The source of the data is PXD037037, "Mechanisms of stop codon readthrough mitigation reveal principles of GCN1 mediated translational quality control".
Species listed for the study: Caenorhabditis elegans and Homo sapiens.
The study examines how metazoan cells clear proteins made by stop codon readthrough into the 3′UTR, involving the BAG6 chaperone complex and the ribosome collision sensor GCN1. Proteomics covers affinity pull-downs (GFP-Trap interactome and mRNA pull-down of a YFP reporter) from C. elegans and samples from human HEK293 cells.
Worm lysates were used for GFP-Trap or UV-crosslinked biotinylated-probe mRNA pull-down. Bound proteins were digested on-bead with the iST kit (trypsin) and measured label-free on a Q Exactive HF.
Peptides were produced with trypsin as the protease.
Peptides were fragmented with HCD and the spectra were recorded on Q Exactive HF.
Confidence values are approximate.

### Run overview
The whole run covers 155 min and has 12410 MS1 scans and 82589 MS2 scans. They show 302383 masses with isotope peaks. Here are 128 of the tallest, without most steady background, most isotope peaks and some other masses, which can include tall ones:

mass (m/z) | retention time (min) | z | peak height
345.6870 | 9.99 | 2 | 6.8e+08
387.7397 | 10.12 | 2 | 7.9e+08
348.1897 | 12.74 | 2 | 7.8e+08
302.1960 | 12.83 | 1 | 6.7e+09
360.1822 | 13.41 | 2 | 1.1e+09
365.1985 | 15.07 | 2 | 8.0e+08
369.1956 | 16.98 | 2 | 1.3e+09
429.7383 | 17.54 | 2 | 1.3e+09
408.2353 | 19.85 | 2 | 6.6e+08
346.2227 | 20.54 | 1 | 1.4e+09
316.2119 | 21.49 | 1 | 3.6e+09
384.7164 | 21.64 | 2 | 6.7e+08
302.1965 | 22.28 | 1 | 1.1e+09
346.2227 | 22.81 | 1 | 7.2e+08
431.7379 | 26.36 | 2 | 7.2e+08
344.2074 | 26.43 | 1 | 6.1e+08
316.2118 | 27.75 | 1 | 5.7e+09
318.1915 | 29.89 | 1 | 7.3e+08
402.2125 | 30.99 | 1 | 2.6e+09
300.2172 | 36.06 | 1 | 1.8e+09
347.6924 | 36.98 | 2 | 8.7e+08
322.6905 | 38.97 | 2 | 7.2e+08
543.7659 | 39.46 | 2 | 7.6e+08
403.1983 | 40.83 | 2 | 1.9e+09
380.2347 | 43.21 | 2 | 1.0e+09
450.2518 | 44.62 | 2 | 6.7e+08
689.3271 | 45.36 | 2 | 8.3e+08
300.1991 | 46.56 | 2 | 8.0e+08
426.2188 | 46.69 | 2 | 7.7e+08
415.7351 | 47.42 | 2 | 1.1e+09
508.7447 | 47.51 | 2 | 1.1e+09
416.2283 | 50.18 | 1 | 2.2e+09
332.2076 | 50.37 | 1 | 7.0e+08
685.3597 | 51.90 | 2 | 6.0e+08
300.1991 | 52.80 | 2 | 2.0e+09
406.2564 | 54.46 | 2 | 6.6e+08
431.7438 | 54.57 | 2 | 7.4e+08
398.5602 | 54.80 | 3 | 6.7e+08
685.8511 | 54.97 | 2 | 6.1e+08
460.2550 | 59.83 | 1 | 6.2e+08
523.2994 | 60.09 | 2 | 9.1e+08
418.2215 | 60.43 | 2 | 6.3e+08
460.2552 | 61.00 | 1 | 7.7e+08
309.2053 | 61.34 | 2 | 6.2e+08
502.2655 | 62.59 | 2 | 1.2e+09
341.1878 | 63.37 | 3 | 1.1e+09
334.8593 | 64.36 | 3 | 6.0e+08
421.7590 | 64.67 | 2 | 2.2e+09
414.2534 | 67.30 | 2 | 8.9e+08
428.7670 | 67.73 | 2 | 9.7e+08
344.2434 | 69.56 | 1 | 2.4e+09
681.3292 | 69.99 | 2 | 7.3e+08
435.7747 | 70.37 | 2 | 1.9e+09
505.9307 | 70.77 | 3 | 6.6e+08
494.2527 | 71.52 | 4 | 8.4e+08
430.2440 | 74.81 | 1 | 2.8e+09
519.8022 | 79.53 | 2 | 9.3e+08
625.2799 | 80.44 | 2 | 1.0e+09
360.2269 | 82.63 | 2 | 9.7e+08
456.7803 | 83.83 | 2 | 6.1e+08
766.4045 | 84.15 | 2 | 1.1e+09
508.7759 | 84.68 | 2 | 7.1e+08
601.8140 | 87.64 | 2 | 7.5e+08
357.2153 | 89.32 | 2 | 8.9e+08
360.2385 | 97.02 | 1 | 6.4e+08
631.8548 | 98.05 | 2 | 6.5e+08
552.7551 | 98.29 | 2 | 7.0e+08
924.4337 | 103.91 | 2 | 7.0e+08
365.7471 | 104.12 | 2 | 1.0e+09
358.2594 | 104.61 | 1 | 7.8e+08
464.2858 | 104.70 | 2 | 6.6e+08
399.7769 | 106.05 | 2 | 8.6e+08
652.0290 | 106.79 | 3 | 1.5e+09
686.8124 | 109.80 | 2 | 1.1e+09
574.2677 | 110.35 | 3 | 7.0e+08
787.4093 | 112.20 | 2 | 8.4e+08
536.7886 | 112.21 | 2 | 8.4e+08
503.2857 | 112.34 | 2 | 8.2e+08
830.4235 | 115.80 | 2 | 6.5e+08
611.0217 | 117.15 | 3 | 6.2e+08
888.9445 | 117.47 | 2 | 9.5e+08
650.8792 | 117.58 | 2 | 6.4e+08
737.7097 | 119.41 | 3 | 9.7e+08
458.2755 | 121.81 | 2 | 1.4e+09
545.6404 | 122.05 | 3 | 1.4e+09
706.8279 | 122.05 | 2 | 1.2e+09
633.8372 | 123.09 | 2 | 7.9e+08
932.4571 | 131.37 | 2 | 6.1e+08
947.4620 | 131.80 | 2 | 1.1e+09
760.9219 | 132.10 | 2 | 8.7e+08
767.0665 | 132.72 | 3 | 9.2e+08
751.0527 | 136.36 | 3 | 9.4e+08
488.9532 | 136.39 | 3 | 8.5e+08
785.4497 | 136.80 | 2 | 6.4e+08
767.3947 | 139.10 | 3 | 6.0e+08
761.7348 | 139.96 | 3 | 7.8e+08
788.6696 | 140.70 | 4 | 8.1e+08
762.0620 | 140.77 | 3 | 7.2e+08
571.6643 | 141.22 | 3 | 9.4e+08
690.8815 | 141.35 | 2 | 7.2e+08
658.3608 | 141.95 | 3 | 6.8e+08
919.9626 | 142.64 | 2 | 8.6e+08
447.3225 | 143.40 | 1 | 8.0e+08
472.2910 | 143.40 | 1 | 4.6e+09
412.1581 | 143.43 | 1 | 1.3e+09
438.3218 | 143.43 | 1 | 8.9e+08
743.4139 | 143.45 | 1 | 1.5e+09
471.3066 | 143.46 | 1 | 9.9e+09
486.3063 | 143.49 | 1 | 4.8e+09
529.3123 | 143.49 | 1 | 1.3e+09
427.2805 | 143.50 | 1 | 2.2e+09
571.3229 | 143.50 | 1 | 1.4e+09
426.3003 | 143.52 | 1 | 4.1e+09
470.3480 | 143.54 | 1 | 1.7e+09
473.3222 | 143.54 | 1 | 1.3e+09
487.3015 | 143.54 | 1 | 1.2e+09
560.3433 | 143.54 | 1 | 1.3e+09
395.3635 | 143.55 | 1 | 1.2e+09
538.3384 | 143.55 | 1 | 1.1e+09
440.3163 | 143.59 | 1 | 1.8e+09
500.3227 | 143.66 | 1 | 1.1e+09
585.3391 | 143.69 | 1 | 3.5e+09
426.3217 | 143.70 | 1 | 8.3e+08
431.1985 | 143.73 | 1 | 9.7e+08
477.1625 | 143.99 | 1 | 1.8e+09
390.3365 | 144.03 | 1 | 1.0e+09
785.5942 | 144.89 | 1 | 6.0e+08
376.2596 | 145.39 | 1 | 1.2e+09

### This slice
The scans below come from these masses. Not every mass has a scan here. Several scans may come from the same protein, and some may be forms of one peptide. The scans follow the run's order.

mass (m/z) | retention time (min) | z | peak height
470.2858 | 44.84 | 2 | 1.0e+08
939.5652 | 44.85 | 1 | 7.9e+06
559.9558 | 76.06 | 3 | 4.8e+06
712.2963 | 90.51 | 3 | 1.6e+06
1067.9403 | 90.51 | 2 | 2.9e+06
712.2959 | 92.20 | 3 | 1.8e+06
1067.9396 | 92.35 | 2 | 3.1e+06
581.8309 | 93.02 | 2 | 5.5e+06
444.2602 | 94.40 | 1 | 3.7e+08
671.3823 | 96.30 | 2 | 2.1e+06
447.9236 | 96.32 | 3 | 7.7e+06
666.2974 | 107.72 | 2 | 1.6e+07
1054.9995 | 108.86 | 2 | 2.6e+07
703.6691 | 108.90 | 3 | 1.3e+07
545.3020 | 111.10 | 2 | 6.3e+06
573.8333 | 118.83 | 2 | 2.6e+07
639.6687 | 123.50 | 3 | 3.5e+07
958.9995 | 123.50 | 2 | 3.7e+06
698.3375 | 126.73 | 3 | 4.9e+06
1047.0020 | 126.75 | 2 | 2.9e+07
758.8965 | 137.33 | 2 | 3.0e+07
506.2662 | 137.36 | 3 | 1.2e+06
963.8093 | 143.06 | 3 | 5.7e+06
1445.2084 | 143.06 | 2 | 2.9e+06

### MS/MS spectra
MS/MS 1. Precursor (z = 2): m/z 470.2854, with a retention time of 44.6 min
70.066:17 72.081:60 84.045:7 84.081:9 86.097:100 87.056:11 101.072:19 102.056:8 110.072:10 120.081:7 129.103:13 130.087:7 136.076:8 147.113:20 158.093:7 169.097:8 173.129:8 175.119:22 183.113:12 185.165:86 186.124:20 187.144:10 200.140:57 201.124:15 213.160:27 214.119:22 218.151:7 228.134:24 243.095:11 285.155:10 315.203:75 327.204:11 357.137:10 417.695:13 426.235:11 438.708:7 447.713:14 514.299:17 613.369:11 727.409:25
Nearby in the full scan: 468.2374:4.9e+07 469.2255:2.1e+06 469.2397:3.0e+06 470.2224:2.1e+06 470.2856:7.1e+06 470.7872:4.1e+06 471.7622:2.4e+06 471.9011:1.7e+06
Candidate peptides:
1. VLNVAQPAK 99%
Protein: Peptidase_M13_N domain-containing protein (nep-17, O45569)
Assigned peaks:
70.066 → immonium P
72.081 → immonium V
84.045 → immonium Q-NH3
84.081 → immonium K-NH3
86.097 → immonium L/I
87.056 → immonium N
101.072 → immonium Q
129.103 → y1-H2O
130.087 → y1-NH3
147.113 → y1
169.097 → internal PA
185.165 → a2
186.124 → internal NV-CO
200.140 → y2-H2O
201.124 → y2-NH3
213.160 → b2
214.119 → internal NV
218.151 → y2
228.134 → internal LN
285.155 → internal NVA
315.203 → y3
327.204 → b3
426.235 → y4-NH3
514.299 → y5
613.369 → y6
727.409 → y7

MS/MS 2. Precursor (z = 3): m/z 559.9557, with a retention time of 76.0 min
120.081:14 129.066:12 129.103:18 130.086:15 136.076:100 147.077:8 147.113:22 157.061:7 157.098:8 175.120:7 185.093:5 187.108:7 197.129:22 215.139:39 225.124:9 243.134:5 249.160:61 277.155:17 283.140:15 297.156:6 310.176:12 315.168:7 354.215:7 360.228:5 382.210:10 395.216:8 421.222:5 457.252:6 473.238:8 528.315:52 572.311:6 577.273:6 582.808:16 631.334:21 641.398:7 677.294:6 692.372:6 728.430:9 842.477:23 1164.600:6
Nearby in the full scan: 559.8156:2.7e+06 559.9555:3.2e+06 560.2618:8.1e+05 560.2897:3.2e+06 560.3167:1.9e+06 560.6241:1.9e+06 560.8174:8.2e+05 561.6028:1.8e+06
Candidate peptides:
1. ELSSPPTGSHIVYYK 99%
Protein: Zinc metalloproteinase nas-11 (nas-11, Q21432)
Assigned peaks:
129.103 → y1-H2O
130.086 → y1-NH3
136.076 → immonium Y
147.077 → y2-NH3 2+
147.113 → y1
157.098 → internal SP-CO
185.093 → internal SP
215.139 → a2
225.124 → b2-H2O
243.134 → b2
310.176 → y2
473.238 → y3
572.311 → y4
577.273 → internal PPTGSH
582.808 → y10 2+
631.334 → y11 2+
1164.600 → y10

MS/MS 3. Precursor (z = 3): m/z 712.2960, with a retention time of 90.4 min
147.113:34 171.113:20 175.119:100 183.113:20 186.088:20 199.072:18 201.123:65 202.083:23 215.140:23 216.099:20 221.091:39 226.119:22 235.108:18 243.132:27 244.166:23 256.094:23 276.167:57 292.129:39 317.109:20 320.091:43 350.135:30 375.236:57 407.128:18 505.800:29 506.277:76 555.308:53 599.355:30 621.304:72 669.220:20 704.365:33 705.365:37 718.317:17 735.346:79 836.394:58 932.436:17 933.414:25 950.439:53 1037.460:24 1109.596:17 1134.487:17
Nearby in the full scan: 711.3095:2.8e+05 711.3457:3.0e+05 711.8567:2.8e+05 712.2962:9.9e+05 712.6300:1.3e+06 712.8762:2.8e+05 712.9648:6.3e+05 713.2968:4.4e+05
Candidate peptides:
1. GDM(ox)SFDISDNSNTNDMVTR 99%
Protein: Peptidase_M13_N domain-containing protein (nep-17, O45569)
Assigned peaks:
175.119 → y1
183.113 → internal IS-H2O
201.123 → internal IS
202.083 → internal NS
216.099 → internal NT
235.108 → internal SF
256.094 → b3-CH4SO
276.167 → y2
317.109 → internal SDN
320.091 → b3
350.135 → internal SFD
375.236 → y3
407.128 → b4
506.277 → y4
621.304 → y5
669.220 → b6
718.317 → y6-NH3
735.346 → y6
836.394 → y7
932.436 → y8-H2O
933.414 → y8-NH3
950.439 → y8
1037.460 → y9
1134.487 → y10-NH3

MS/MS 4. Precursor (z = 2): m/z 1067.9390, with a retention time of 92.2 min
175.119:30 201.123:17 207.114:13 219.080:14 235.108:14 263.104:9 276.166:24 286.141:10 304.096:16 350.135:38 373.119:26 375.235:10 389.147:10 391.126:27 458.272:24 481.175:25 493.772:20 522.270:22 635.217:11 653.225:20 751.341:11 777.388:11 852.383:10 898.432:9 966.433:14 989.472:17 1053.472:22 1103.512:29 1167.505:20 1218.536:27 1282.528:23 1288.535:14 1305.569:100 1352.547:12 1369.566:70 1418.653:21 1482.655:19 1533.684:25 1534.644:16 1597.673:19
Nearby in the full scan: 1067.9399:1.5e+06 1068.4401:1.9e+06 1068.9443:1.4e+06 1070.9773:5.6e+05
The same neutral mass as scan 3, at another charge, but 2 min later. A modification may sit on another residue here, which would move the fragments between the two sites. The peaks in common include that scan's y1, y2 and y3.
Candidate peptides:
1. GDMSFDISDNSNTNDM(ox)VTR 99%
Protein: Peptidase_M13_N domain-containing protein (nep-17, O45569)
Assigned peaks:
175.119 → y1
201.123 → internal IS
207.114 → internal SF-CO
219.080 → internal MS
235.108 → internal SF
263.104 → internal FD
276.166 → y2
304.096 → b3
350.135 → internal SFD
373.119 → b4-H2O
375.235 → y3
391.126 → b4
458.272 → y4-CH4SO
481.175 → internal DMSF
522.270 → y4
635.217 → b6-H2O
653.225 → b6
751.341 → y6
852.383 → y7
966.433 → y8
989.472 → y9-CH4SO
1053.472 → y9
1103.512 → y10-CH4SO
1167.505 → y10
1218.536 → y11-CH4SO
1282.528 → y11
1305.569 → y12-CH4SO
1352.547 → y12-NH3
1369.566 → y12
1418.653 → y13-CH4SO
1482.655 → y13
1533.684 → y14-CH4SO
1597.673 → y14

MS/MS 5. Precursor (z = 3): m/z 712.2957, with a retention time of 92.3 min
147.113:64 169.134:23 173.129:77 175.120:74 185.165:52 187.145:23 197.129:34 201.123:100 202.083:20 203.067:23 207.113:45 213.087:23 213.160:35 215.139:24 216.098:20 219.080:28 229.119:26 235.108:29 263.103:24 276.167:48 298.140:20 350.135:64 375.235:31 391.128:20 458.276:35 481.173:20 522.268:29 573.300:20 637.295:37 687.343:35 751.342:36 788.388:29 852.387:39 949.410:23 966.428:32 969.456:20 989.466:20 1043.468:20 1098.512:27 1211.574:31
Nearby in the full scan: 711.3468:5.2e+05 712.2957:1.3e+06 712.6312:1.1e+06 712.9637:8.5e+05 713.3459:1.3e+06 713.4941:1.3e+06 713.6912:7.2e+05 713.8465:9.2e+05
The same precursor as scan 3, but 2 min later. A modification may sit on another residue here, which would move the fragments between the two sites. Recurring here: scan 3's y1, y2 and y3.
Candidate peptides:
1. GDMSFDISDNSNTNDM(ox)VTR 99%
Protein: Peptidase_M13_N domain-containing protein (nep-17, O45569)
Assigned peaks:
175.120 → y1
276.167 → y2
350.135 → internal SFD
375.235 → y3
391.128 → b4
481.173 → internal DMSF
522.268 → y4
573.300 → y5-CH4SO
637.295 → y5
687.343 → y6-CH4SO
751.342 → y6
788.388 → y7-CH4SO
852.387 → y7
949.410 → y8-NH3
966.428 → y8
989.466 → y9-CH4SO

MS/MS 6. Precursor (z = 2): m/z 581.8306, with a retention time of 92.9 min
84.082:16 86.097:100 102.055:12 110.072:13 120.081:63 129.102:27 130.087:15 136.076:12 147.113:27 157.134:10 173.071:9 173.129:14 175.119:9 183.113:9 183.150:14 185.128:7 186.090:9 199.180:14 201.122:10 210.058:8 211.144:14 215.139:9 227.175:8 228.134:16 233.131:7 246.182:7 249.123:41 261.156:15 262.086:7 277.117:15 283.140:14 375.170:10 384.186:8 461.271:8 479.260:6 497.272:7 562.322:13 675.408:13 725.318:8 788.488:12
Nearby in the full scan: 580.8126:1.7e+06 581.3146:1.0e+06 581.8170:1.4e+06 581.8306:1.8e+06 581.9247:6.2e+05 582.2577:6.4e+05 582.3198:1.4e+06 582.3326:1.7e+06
Candidate peptides:
1. LNM(ox)LLTSLNK 99%
Protein: Peptidase_M13_N domain-containing protein (nep-17, O45569)
Assigned peaks:
84.082 → immonium K-NH3
86.097 → immonium L/I
129.102 → y1-H2O
130.087 → y1-NH3
147.113 → y1
228.134 → b2
261.156 → y2
375.170 → b3
461.271 → y4
562.322 → y5
675.408 → y6
788.488 → y7

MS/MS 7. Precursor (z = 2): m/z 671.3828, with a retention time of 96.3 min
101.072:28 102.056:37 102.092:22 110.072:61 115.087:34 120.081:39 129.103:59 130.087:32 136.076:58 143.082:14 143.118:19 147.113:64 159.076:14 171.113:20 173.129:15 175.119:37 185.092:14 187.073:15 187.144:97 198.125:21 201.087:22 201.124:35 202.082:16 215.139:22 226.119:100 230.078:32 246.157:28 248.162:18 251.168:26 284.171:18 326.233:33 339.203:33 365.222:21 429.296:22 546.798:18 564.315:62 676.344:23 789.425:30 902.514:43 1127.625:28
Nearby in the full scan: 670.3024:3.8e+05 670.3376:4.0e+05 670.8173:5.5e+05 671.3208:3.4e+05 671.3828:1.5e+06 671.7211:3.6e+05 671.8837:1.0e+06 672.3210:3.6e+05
Candidate peptides:
1. TLPQLLTQYHK 99%
Protein: Peptidase_M13_N domain-containing protein (nep-17, O45569)
Assigned peaks:
101.072 → immonium Q
110.072 → immonium H
129.103 → y1-H2O
130.087 → y1-NH3
136.076 → immonium Y
147.113 → y1
187.144 → a2
198.125 → internal PQ-CO
215.139 → b2
226.119 → internal PQ
284.171 → y2
339.203 → internal LPQ
564.315 → y9 2+
676.344 → y5
789.425 → y6
902.514 → y7
1127.625 → y9

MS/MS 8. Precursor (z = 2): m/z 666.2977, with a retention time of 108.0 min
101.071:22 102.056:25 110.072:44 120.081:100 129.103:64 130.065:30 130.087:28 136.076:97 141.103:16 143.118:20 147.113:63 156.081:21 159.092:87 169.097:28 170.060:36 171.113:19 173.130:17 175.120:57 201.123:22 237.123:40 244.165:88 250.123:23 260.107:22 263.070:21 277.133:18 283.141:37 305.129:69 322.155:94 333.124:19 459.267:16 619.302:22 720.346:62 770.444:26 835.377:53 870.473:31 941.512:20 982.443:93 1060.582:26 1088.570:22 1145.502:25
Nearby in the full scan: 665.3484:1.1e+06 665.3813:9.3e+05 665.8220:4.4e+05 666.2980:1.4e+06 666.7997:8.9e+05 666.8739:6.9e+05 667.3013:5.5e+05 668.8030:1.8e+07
Candidate peptides:
1. WYFDTC(cam)VNAR 99%
Protein: Peptidase_M13_N domain-containing protein (nep-17, O45569)
Assigned peaks:
120.081 → immonium F
136.076 → immonium Y
159.092 → immonium W
175.120 → y1
260.107 → internal C(cam)V
322.155 → a2
459.267 → y4
619.302 → y5
720.346 → y6
835.377 → y7
982.443 → y8
1145.502 → y9

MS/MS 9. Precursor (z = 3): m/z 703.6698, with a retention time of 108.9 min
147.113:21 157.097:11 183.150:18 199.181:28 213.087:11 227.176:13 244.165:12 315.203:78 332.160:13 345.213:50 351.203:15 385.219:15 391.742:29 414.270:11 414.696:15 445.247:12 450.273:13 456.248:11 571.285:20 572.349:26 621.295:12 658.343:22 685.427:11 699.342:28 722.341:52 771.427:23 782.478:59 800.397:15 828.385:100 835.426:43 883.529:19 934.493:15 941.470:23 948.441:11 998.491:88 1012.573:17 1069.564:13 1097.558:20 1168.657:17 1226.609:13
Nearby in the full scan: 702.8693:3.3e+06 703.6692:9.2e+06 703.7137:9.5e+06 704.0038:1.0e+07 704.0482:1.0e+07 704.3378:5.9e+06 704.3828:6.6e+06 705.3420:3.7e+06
Candidate peptides:
1. LLDQGSGYNYYITM(ox)EPTK 90%
Protein: Peptidase_M13_N domain-containing protein (nep-17, O45569)
Assigned peaks:
147.113 → y1
199.181 → a2
227.176 → b2
345.213 → y3
456.248 → y4-H2O
621.295 → y5
658.343 → y6-CH4SO
722.341 → y6
771.427 → y7-CH4SO
835.426 → y7
934.493 → y8-CH4SO
948.441 → b9
998.491 → y8
Apparently also in the isolation window: RLDGEQEIGVETPIGTVPAK, charge 3, m/z 703.71; its peaks: y3 315.203, b3 385.219, y4 414.270, b5 571.285, y7 685.427, b6 699.342, y8 782.478, b7 828.385, y9 883.529, b8 941.470, y10 1012.573, b10 1097.558, y12 1168.657, b11 1226.609

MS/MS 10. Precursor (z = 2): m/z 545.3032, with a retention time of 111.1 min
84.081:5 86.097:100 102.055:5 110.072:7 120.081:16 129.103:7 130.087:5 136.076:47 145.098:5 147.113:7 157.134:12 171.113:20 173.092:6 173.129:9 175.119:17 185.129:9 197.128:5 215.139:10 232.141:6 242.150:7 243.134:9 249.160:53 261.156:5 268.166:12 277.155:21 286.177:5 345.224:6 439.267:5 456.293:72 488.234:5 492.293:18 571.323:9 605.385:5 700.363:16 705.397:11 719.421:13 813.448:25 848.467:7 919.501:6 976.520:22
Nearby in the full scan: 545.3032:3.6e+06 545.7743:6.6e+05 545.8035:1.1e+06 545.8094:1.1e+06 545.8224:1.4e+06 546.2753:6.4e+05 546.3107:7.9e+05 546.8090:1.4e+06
Candidate peptides:
1. IYIEDPLAR 99%
Protein: Zinc metalloproteinase nas-11 (nas-11, Q21432)
Assigned peaks:
86.097 → immonium L/I
102.055 → immonium E
136.076 → immonium Y
157.134 → internal LA-CO
175.119 → y1
185.129 → internal LA
215.139 → internal IE-CO
243.134 → internal IE
249.160 → a2
277.155 → b2
439.267 → y4-NH3
456.293 → y4
571.323 → y5
700.363 → y6
813.448 → y7
976.520 → y8

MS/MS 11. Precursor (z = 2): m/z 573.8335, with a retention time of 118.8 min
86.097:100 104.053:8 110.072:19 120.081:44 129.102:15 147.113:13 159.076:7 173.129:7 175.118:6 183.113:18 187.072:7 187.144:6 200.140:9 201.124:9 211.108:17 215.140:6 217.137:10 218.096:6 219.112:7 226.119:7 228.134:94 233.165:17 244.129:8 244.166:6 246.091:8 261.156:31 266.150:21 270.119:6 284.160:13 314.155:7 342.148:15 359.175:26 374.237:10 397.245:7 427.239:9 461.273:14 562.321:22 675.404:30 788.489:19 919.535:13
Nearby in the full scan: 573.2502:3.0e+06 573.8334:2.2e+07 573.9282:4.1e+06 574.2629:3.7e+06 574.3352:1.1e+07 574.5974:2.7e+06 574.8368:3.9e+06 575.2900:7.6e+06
Against scan 6, the neutral mass is about 15.99 Da lighter. The peaks in common include that scan's b2, y1, y2, y4, y5, y6 and y7. Shifted by that mass: scan 6's b3 to 359.175.
Candidate peptides:
1. LNMLLTSLNK 99%
Protein: Peptidase_M13_N domain-containing protein (nep-17, O45569)
Assigned peaks:
86.097 → immonium L/I
104.053 → immonium M
129.102 → y1-H2O
147.113 → y1
173.129 → internal SL-CO
183.113 → internal SL-H2O
187.144 → internal LT-CO
200.140 → a2
201.124 → internal SL
211.108 → b2-NH3
215.140 → internal LT
218.096 → internal NM-CO
228.134 → b2
244.129 → y2-NH3
246.091 → internal NM
261.156 → y2
342.148 → b3-NH3
359.175 → b3
374.237 → y3
461.273 → y4
562.321 → y5
675.404 → y6
788.489 → y7
919.535 → y8

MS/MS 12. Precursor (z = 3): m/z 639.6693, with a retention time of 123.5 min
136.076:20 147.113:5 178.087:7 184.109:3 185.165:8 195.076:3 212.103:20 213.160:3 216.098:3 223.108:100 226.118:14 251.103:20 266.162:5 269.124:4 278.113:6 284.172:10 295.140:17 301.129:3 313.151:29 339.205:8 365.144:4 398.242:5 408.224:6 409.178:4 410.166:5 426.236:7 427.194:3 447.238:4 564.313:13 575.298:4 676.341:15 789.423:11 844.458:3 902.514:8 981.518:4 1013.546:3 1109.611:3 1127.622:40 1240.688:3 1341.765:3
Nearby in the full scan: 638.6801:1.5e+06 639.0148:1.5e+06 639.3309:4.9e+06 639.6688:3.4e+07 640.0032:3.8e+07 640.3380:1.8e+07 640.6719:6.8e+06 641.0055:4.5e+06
Against scan 7, the neutral mass is about 575.24 Da heavier. Recurring here: scan 7's y1, y2, y5, y6, y7, y9 and y9 2+.
Candidate peptides:
1. SYNPNTLPQLLTQYHK 99%
Protein: Peptidase_M13_N domain-containing protein (nep-17, O45569)
Assigned peaks:
136.076 → immonium Y
147.113 → y1
184.109 → internal NP-CO
212.103 → internal NP
216.098 → internal NT
223.108 → a2
226.118 → internal PQ
251.103 → b2
266.162 → y2-H2O
278.113 → internal YN
284.172 → y2
295.140 → internal PNT-H2O
301.129 → internal YH
313.151 → internal PNT
339.205 → internal LPQ
365.144 → b3
426.236 → internal PNTL
427.194 → internal NPNT
447.238 → y3
564.313 → y9 2+
575.298 → y4
676.341 → y5
789.423 → y6
902.514 → y7
1013.546 → y8-NH3
1109.611 → y9-H2O
1127.622 → y9
1240.688 → y10
1341.765 → y11

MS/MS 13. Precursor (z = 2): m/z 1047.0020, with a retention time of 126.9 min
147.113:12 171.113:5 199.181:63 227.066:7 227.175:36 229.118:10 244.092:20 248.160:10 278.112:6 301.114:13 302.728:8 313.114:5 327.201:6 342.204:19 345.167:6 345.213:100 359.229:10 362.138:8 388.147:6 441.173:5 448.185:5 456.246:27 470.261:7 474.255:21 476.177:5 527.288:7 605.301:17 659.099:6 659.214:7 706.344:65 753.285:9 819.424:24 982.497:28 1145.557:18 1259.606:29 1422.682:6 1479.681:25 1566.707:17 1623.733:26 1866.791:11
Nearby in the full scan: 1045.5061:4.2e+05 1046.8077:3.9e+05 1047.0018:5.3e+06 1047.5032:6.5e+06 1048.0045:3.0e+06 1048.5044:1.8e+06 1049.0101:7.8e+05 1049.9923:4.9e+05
Against scan 9, the neutral mass is about 16.00 Da lighter. Shared peaks include that scan's b2, y1 and y3. Moved by the same mass: that scan's y5 to 605.301, y6 to 706.344, y7 to 819.424, y8 to 982.497.
Candidate peptides:
1. LLDQGSGYNYYITMEPTK 99%
Protein: Peptidase_M13_N domain-containing protein (nep-17, O45569)
Assigned peaks:
147.113 → y1
199.181 → a2
227.175 → b2
229.118 → internal LD
244.092 → internal DQ
248.160 → y2
278.112 → internal YN
301.114 → internal DQG
327.201 → y3-H2O
342.204 → b3
345.213 → y3
362.138 → internal TME
388.147 → internal DQGS
456.246 → y4-H2O
470.261 → b4
474.255 → y4
527.288 → b5
605.301 → y5
706.344 → y6
819.424 → y7
982.497 → y8
1145.557 → y9
1259.606 → y10
1422.682 → y11
1479.681 → y12
1566.707 → y13
1623.733 → y14

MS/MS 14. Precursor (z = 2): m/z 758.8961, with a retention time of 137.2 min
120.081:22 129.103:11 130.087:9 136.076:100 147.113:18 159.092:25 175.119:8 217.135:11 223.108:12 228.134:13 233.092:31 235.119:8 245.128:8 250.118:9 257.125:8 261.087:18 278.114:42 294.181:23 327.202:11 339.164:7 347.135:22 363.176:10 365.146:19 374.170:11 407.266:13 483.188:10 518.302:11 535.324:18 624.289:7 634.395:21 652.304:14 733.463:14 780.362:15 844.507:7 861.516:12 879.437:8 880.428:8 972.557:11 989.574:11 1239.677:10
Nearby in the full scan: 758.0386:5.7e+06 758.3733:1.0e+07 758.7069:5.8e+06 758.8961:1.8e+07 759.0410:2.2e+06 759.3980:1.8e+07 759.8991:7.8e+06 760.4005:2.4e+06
Candidate peptides:
1. YNSYQQVVQLFK 99%
Protein: Peptidase_M13_N domain-containing protein (nep-17, O45569)
Assigned peaks:
120.081 → immonium F
129.103 → y1-H2O
130.087 → y1-NH3
136.076 → immonium Y
147.113 → y1
228.134 → internal QV
250.118 → a2
257.125 → internal QQ
261.087 → b2-NH3
278.114 → b2
294.181 → y2
327.202 → internal QVV
347.135 → b3-H2O
365.146 → b3
407.266 → y3
518.302 → y4-NH3
535.324 → y4
634.395 → y5
733.463 → y6
861.516 → y7
972.557 → y8-NH3
989.574 → y8
1239.677 → y10
Apparently also in the isolation window: FNPHQPIPFEWVQGEQYR, charge 3, m/z 758.04; its peaks: y1 175.119, b5 624.289, y5 652.304, y6 780.362, y7 879.437

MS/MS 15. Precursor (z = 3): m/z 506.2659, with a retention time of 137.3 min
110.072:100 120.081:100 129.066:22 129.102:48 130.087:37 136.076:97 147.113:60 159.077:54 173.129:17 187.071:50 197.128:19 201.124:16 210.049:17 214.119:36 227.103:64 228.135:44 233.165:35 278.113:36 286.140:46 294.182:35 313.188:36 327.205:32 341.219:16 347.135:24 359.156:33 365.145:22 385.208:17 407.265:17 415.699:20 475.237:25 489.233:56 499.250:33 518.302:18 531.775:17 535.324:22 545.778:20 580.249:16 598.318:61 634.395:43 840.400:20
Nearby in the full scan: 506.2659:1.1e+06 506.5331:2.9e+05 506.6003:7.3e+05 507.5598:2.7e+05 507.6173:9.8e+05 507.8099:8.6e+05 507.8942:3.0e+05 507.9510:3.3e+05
Same neutral mass as scan 14, at another charge and at about the same time. Shared peaks include scan 14's b2, b3, y1, y2, y3, y4 and y5.
Candidate peptides:
1. YNSYQQVVQLFK 99%
Protein: Peptidase_M13_N domain-containing protein (nep-17, O45569)
Assigned peaks:
120.081 → immonium F
129.102 → y1-H2O
130.087 → y1-NH3
136.076 → immonium Y
147.113 → y1
278.113 → b2
294.182 → y2
327.205 → internal QVV
341.219 → internal VQL
347.135 → b3-H2O
365.145 → b3
407.265 → y3
518.302 → y4-NH3
535.324 → y4
634.395 → y5

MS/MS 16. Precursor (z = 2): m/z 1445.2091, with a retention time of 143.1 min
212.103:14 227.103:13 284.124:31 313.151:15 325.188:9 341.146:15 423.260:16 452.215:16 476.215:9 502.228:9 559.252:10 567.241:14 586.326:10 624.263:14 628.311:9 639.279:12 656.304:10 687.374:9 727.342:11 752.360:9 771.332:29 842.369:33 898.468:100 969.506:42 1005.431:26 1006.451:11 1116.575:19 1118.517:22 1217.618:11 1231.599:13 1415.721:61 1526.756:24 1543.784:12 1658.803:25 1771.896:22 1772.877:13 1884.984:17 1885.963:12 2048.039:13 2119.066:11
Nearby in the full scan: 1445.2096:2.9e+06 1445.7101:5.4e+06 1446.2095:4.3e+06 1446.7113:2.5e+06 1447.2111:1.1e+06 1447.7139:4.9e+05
Candidate peptides:
1. DPAGPEGFAYLIDQPTTFAPNTYYLK 99%
Protein: Peptidase_M13_N domain-containing protein (nep-17, O45569)
Assigned peaks:
212.103 → internal PN
227.103 → internal PE
284.124 → b3
313.151 → a4
341.146 → b4
423.260 → y3
452.215 → internal PAGPE
476.215 → internal PNTY
502.228 → internal PEGFA
567.241 → b6
586.326 → y4
624.263 → b7
639.279 → internal PNTYY
687.374 → y5
752.360 → internal PNTYYL
771.332 → b8
842.369 → b9
898.468 → y7
969.506 → y8
1005.431 → b10
1116.575 → y9
1118.517 → b11
1217.618 → y10
1231.599 → b12
1415.721 → y12
1526.756 → y13-NH3
1543.784 → y13
1658.803 → y14
1771.896 → y15
1884.984 → y16
2048.039 → y17
2119.066 → y18

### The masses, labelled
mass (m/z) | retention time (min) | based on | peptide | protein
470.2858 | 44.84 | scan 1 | VLNVAQPAK | nep-17
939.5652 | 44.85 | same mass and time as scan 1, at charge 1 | VLNVAQPAK | nep-17
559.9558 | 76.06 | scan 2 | ELSSPPTGSHIVYYK | nas-11
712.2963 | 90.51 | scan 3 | GDM(ox)SFDISDNSNTNDMVTR | nep-17
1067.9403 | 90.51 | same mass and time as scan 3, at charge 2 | GDM(ox)SFDISDNSNTNDMVTR | nep-17
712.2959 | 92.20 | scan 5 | GDMSFDISDNSNTNDM(ox)VTR | nep-17
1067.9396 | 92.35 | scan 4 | GDMSFDISDNSNTNDM(ox)VTR | nep-17
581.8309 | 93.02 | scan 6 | LNM(ox)LLTSLNK | nep-17
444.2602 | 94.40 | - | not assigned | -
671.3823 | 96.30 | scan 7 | TLPQLLTQYHK | nep-17
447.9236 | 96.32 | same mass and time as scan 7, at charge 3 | TLPQLLTQYHK | nep-17
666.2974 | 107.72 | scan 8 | WYFDTC(cam)VNAR | nep-17
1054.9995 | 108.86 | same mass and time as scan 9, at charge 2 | LLDQGSGYNYYITM(ox)EPTK | nep-17
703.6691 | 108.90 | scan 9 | LLDQGSGYNYYITM(ox)EPTK | nep-17
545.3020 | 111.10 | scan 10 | IYIEDPLAR | nas-11
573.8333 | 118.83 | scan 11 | LNMLLTSLNK | nep-17
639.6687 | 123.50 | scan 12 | SYNPNTLPQLLTQYHK | nep-17
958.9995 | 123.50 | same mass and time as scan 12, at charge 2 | SYNPNTLPQLLTQYHK | nep-17
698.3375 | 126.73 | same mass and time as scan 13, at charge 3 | LLDQGSGYNYYITMEPTK | nep-17
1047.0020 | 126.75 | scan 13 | LLDQGSGYNYYITMEPTK | nep-17
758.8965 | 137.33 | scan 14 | YNSYQQVVQLFK | nep-17
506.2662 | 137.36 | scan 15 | YNSYQQVVQLFK | nep-17
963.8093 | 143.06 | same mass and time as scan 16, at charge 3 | DPAGPEGFAYLIDQPTTFAPNTYYLK | nep-17
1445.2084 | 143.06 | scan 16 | DPAGPEGFAYLIDQPTTFAPNTYYLK | nep-17

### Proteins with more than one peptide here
- Scans 1, 3, 4, 5, 6, 7, 8, 9, 11, 12, 13, 14, 15 and 16: 9 peptides of Peptidase_M13_N domain-containing protein (nep-17, O45569). These scans cover residues 78-86, 94-105, 128-146, 165-174, 253-278, 342-357 and 380-407 of its 1589 residues.
- Scans 2 and 10: 2 peptides of Zinc metalloproteinase nas-11 (nas-11, Q21432). These scans cover residues 159-167 and 380-394 of its 579 residues.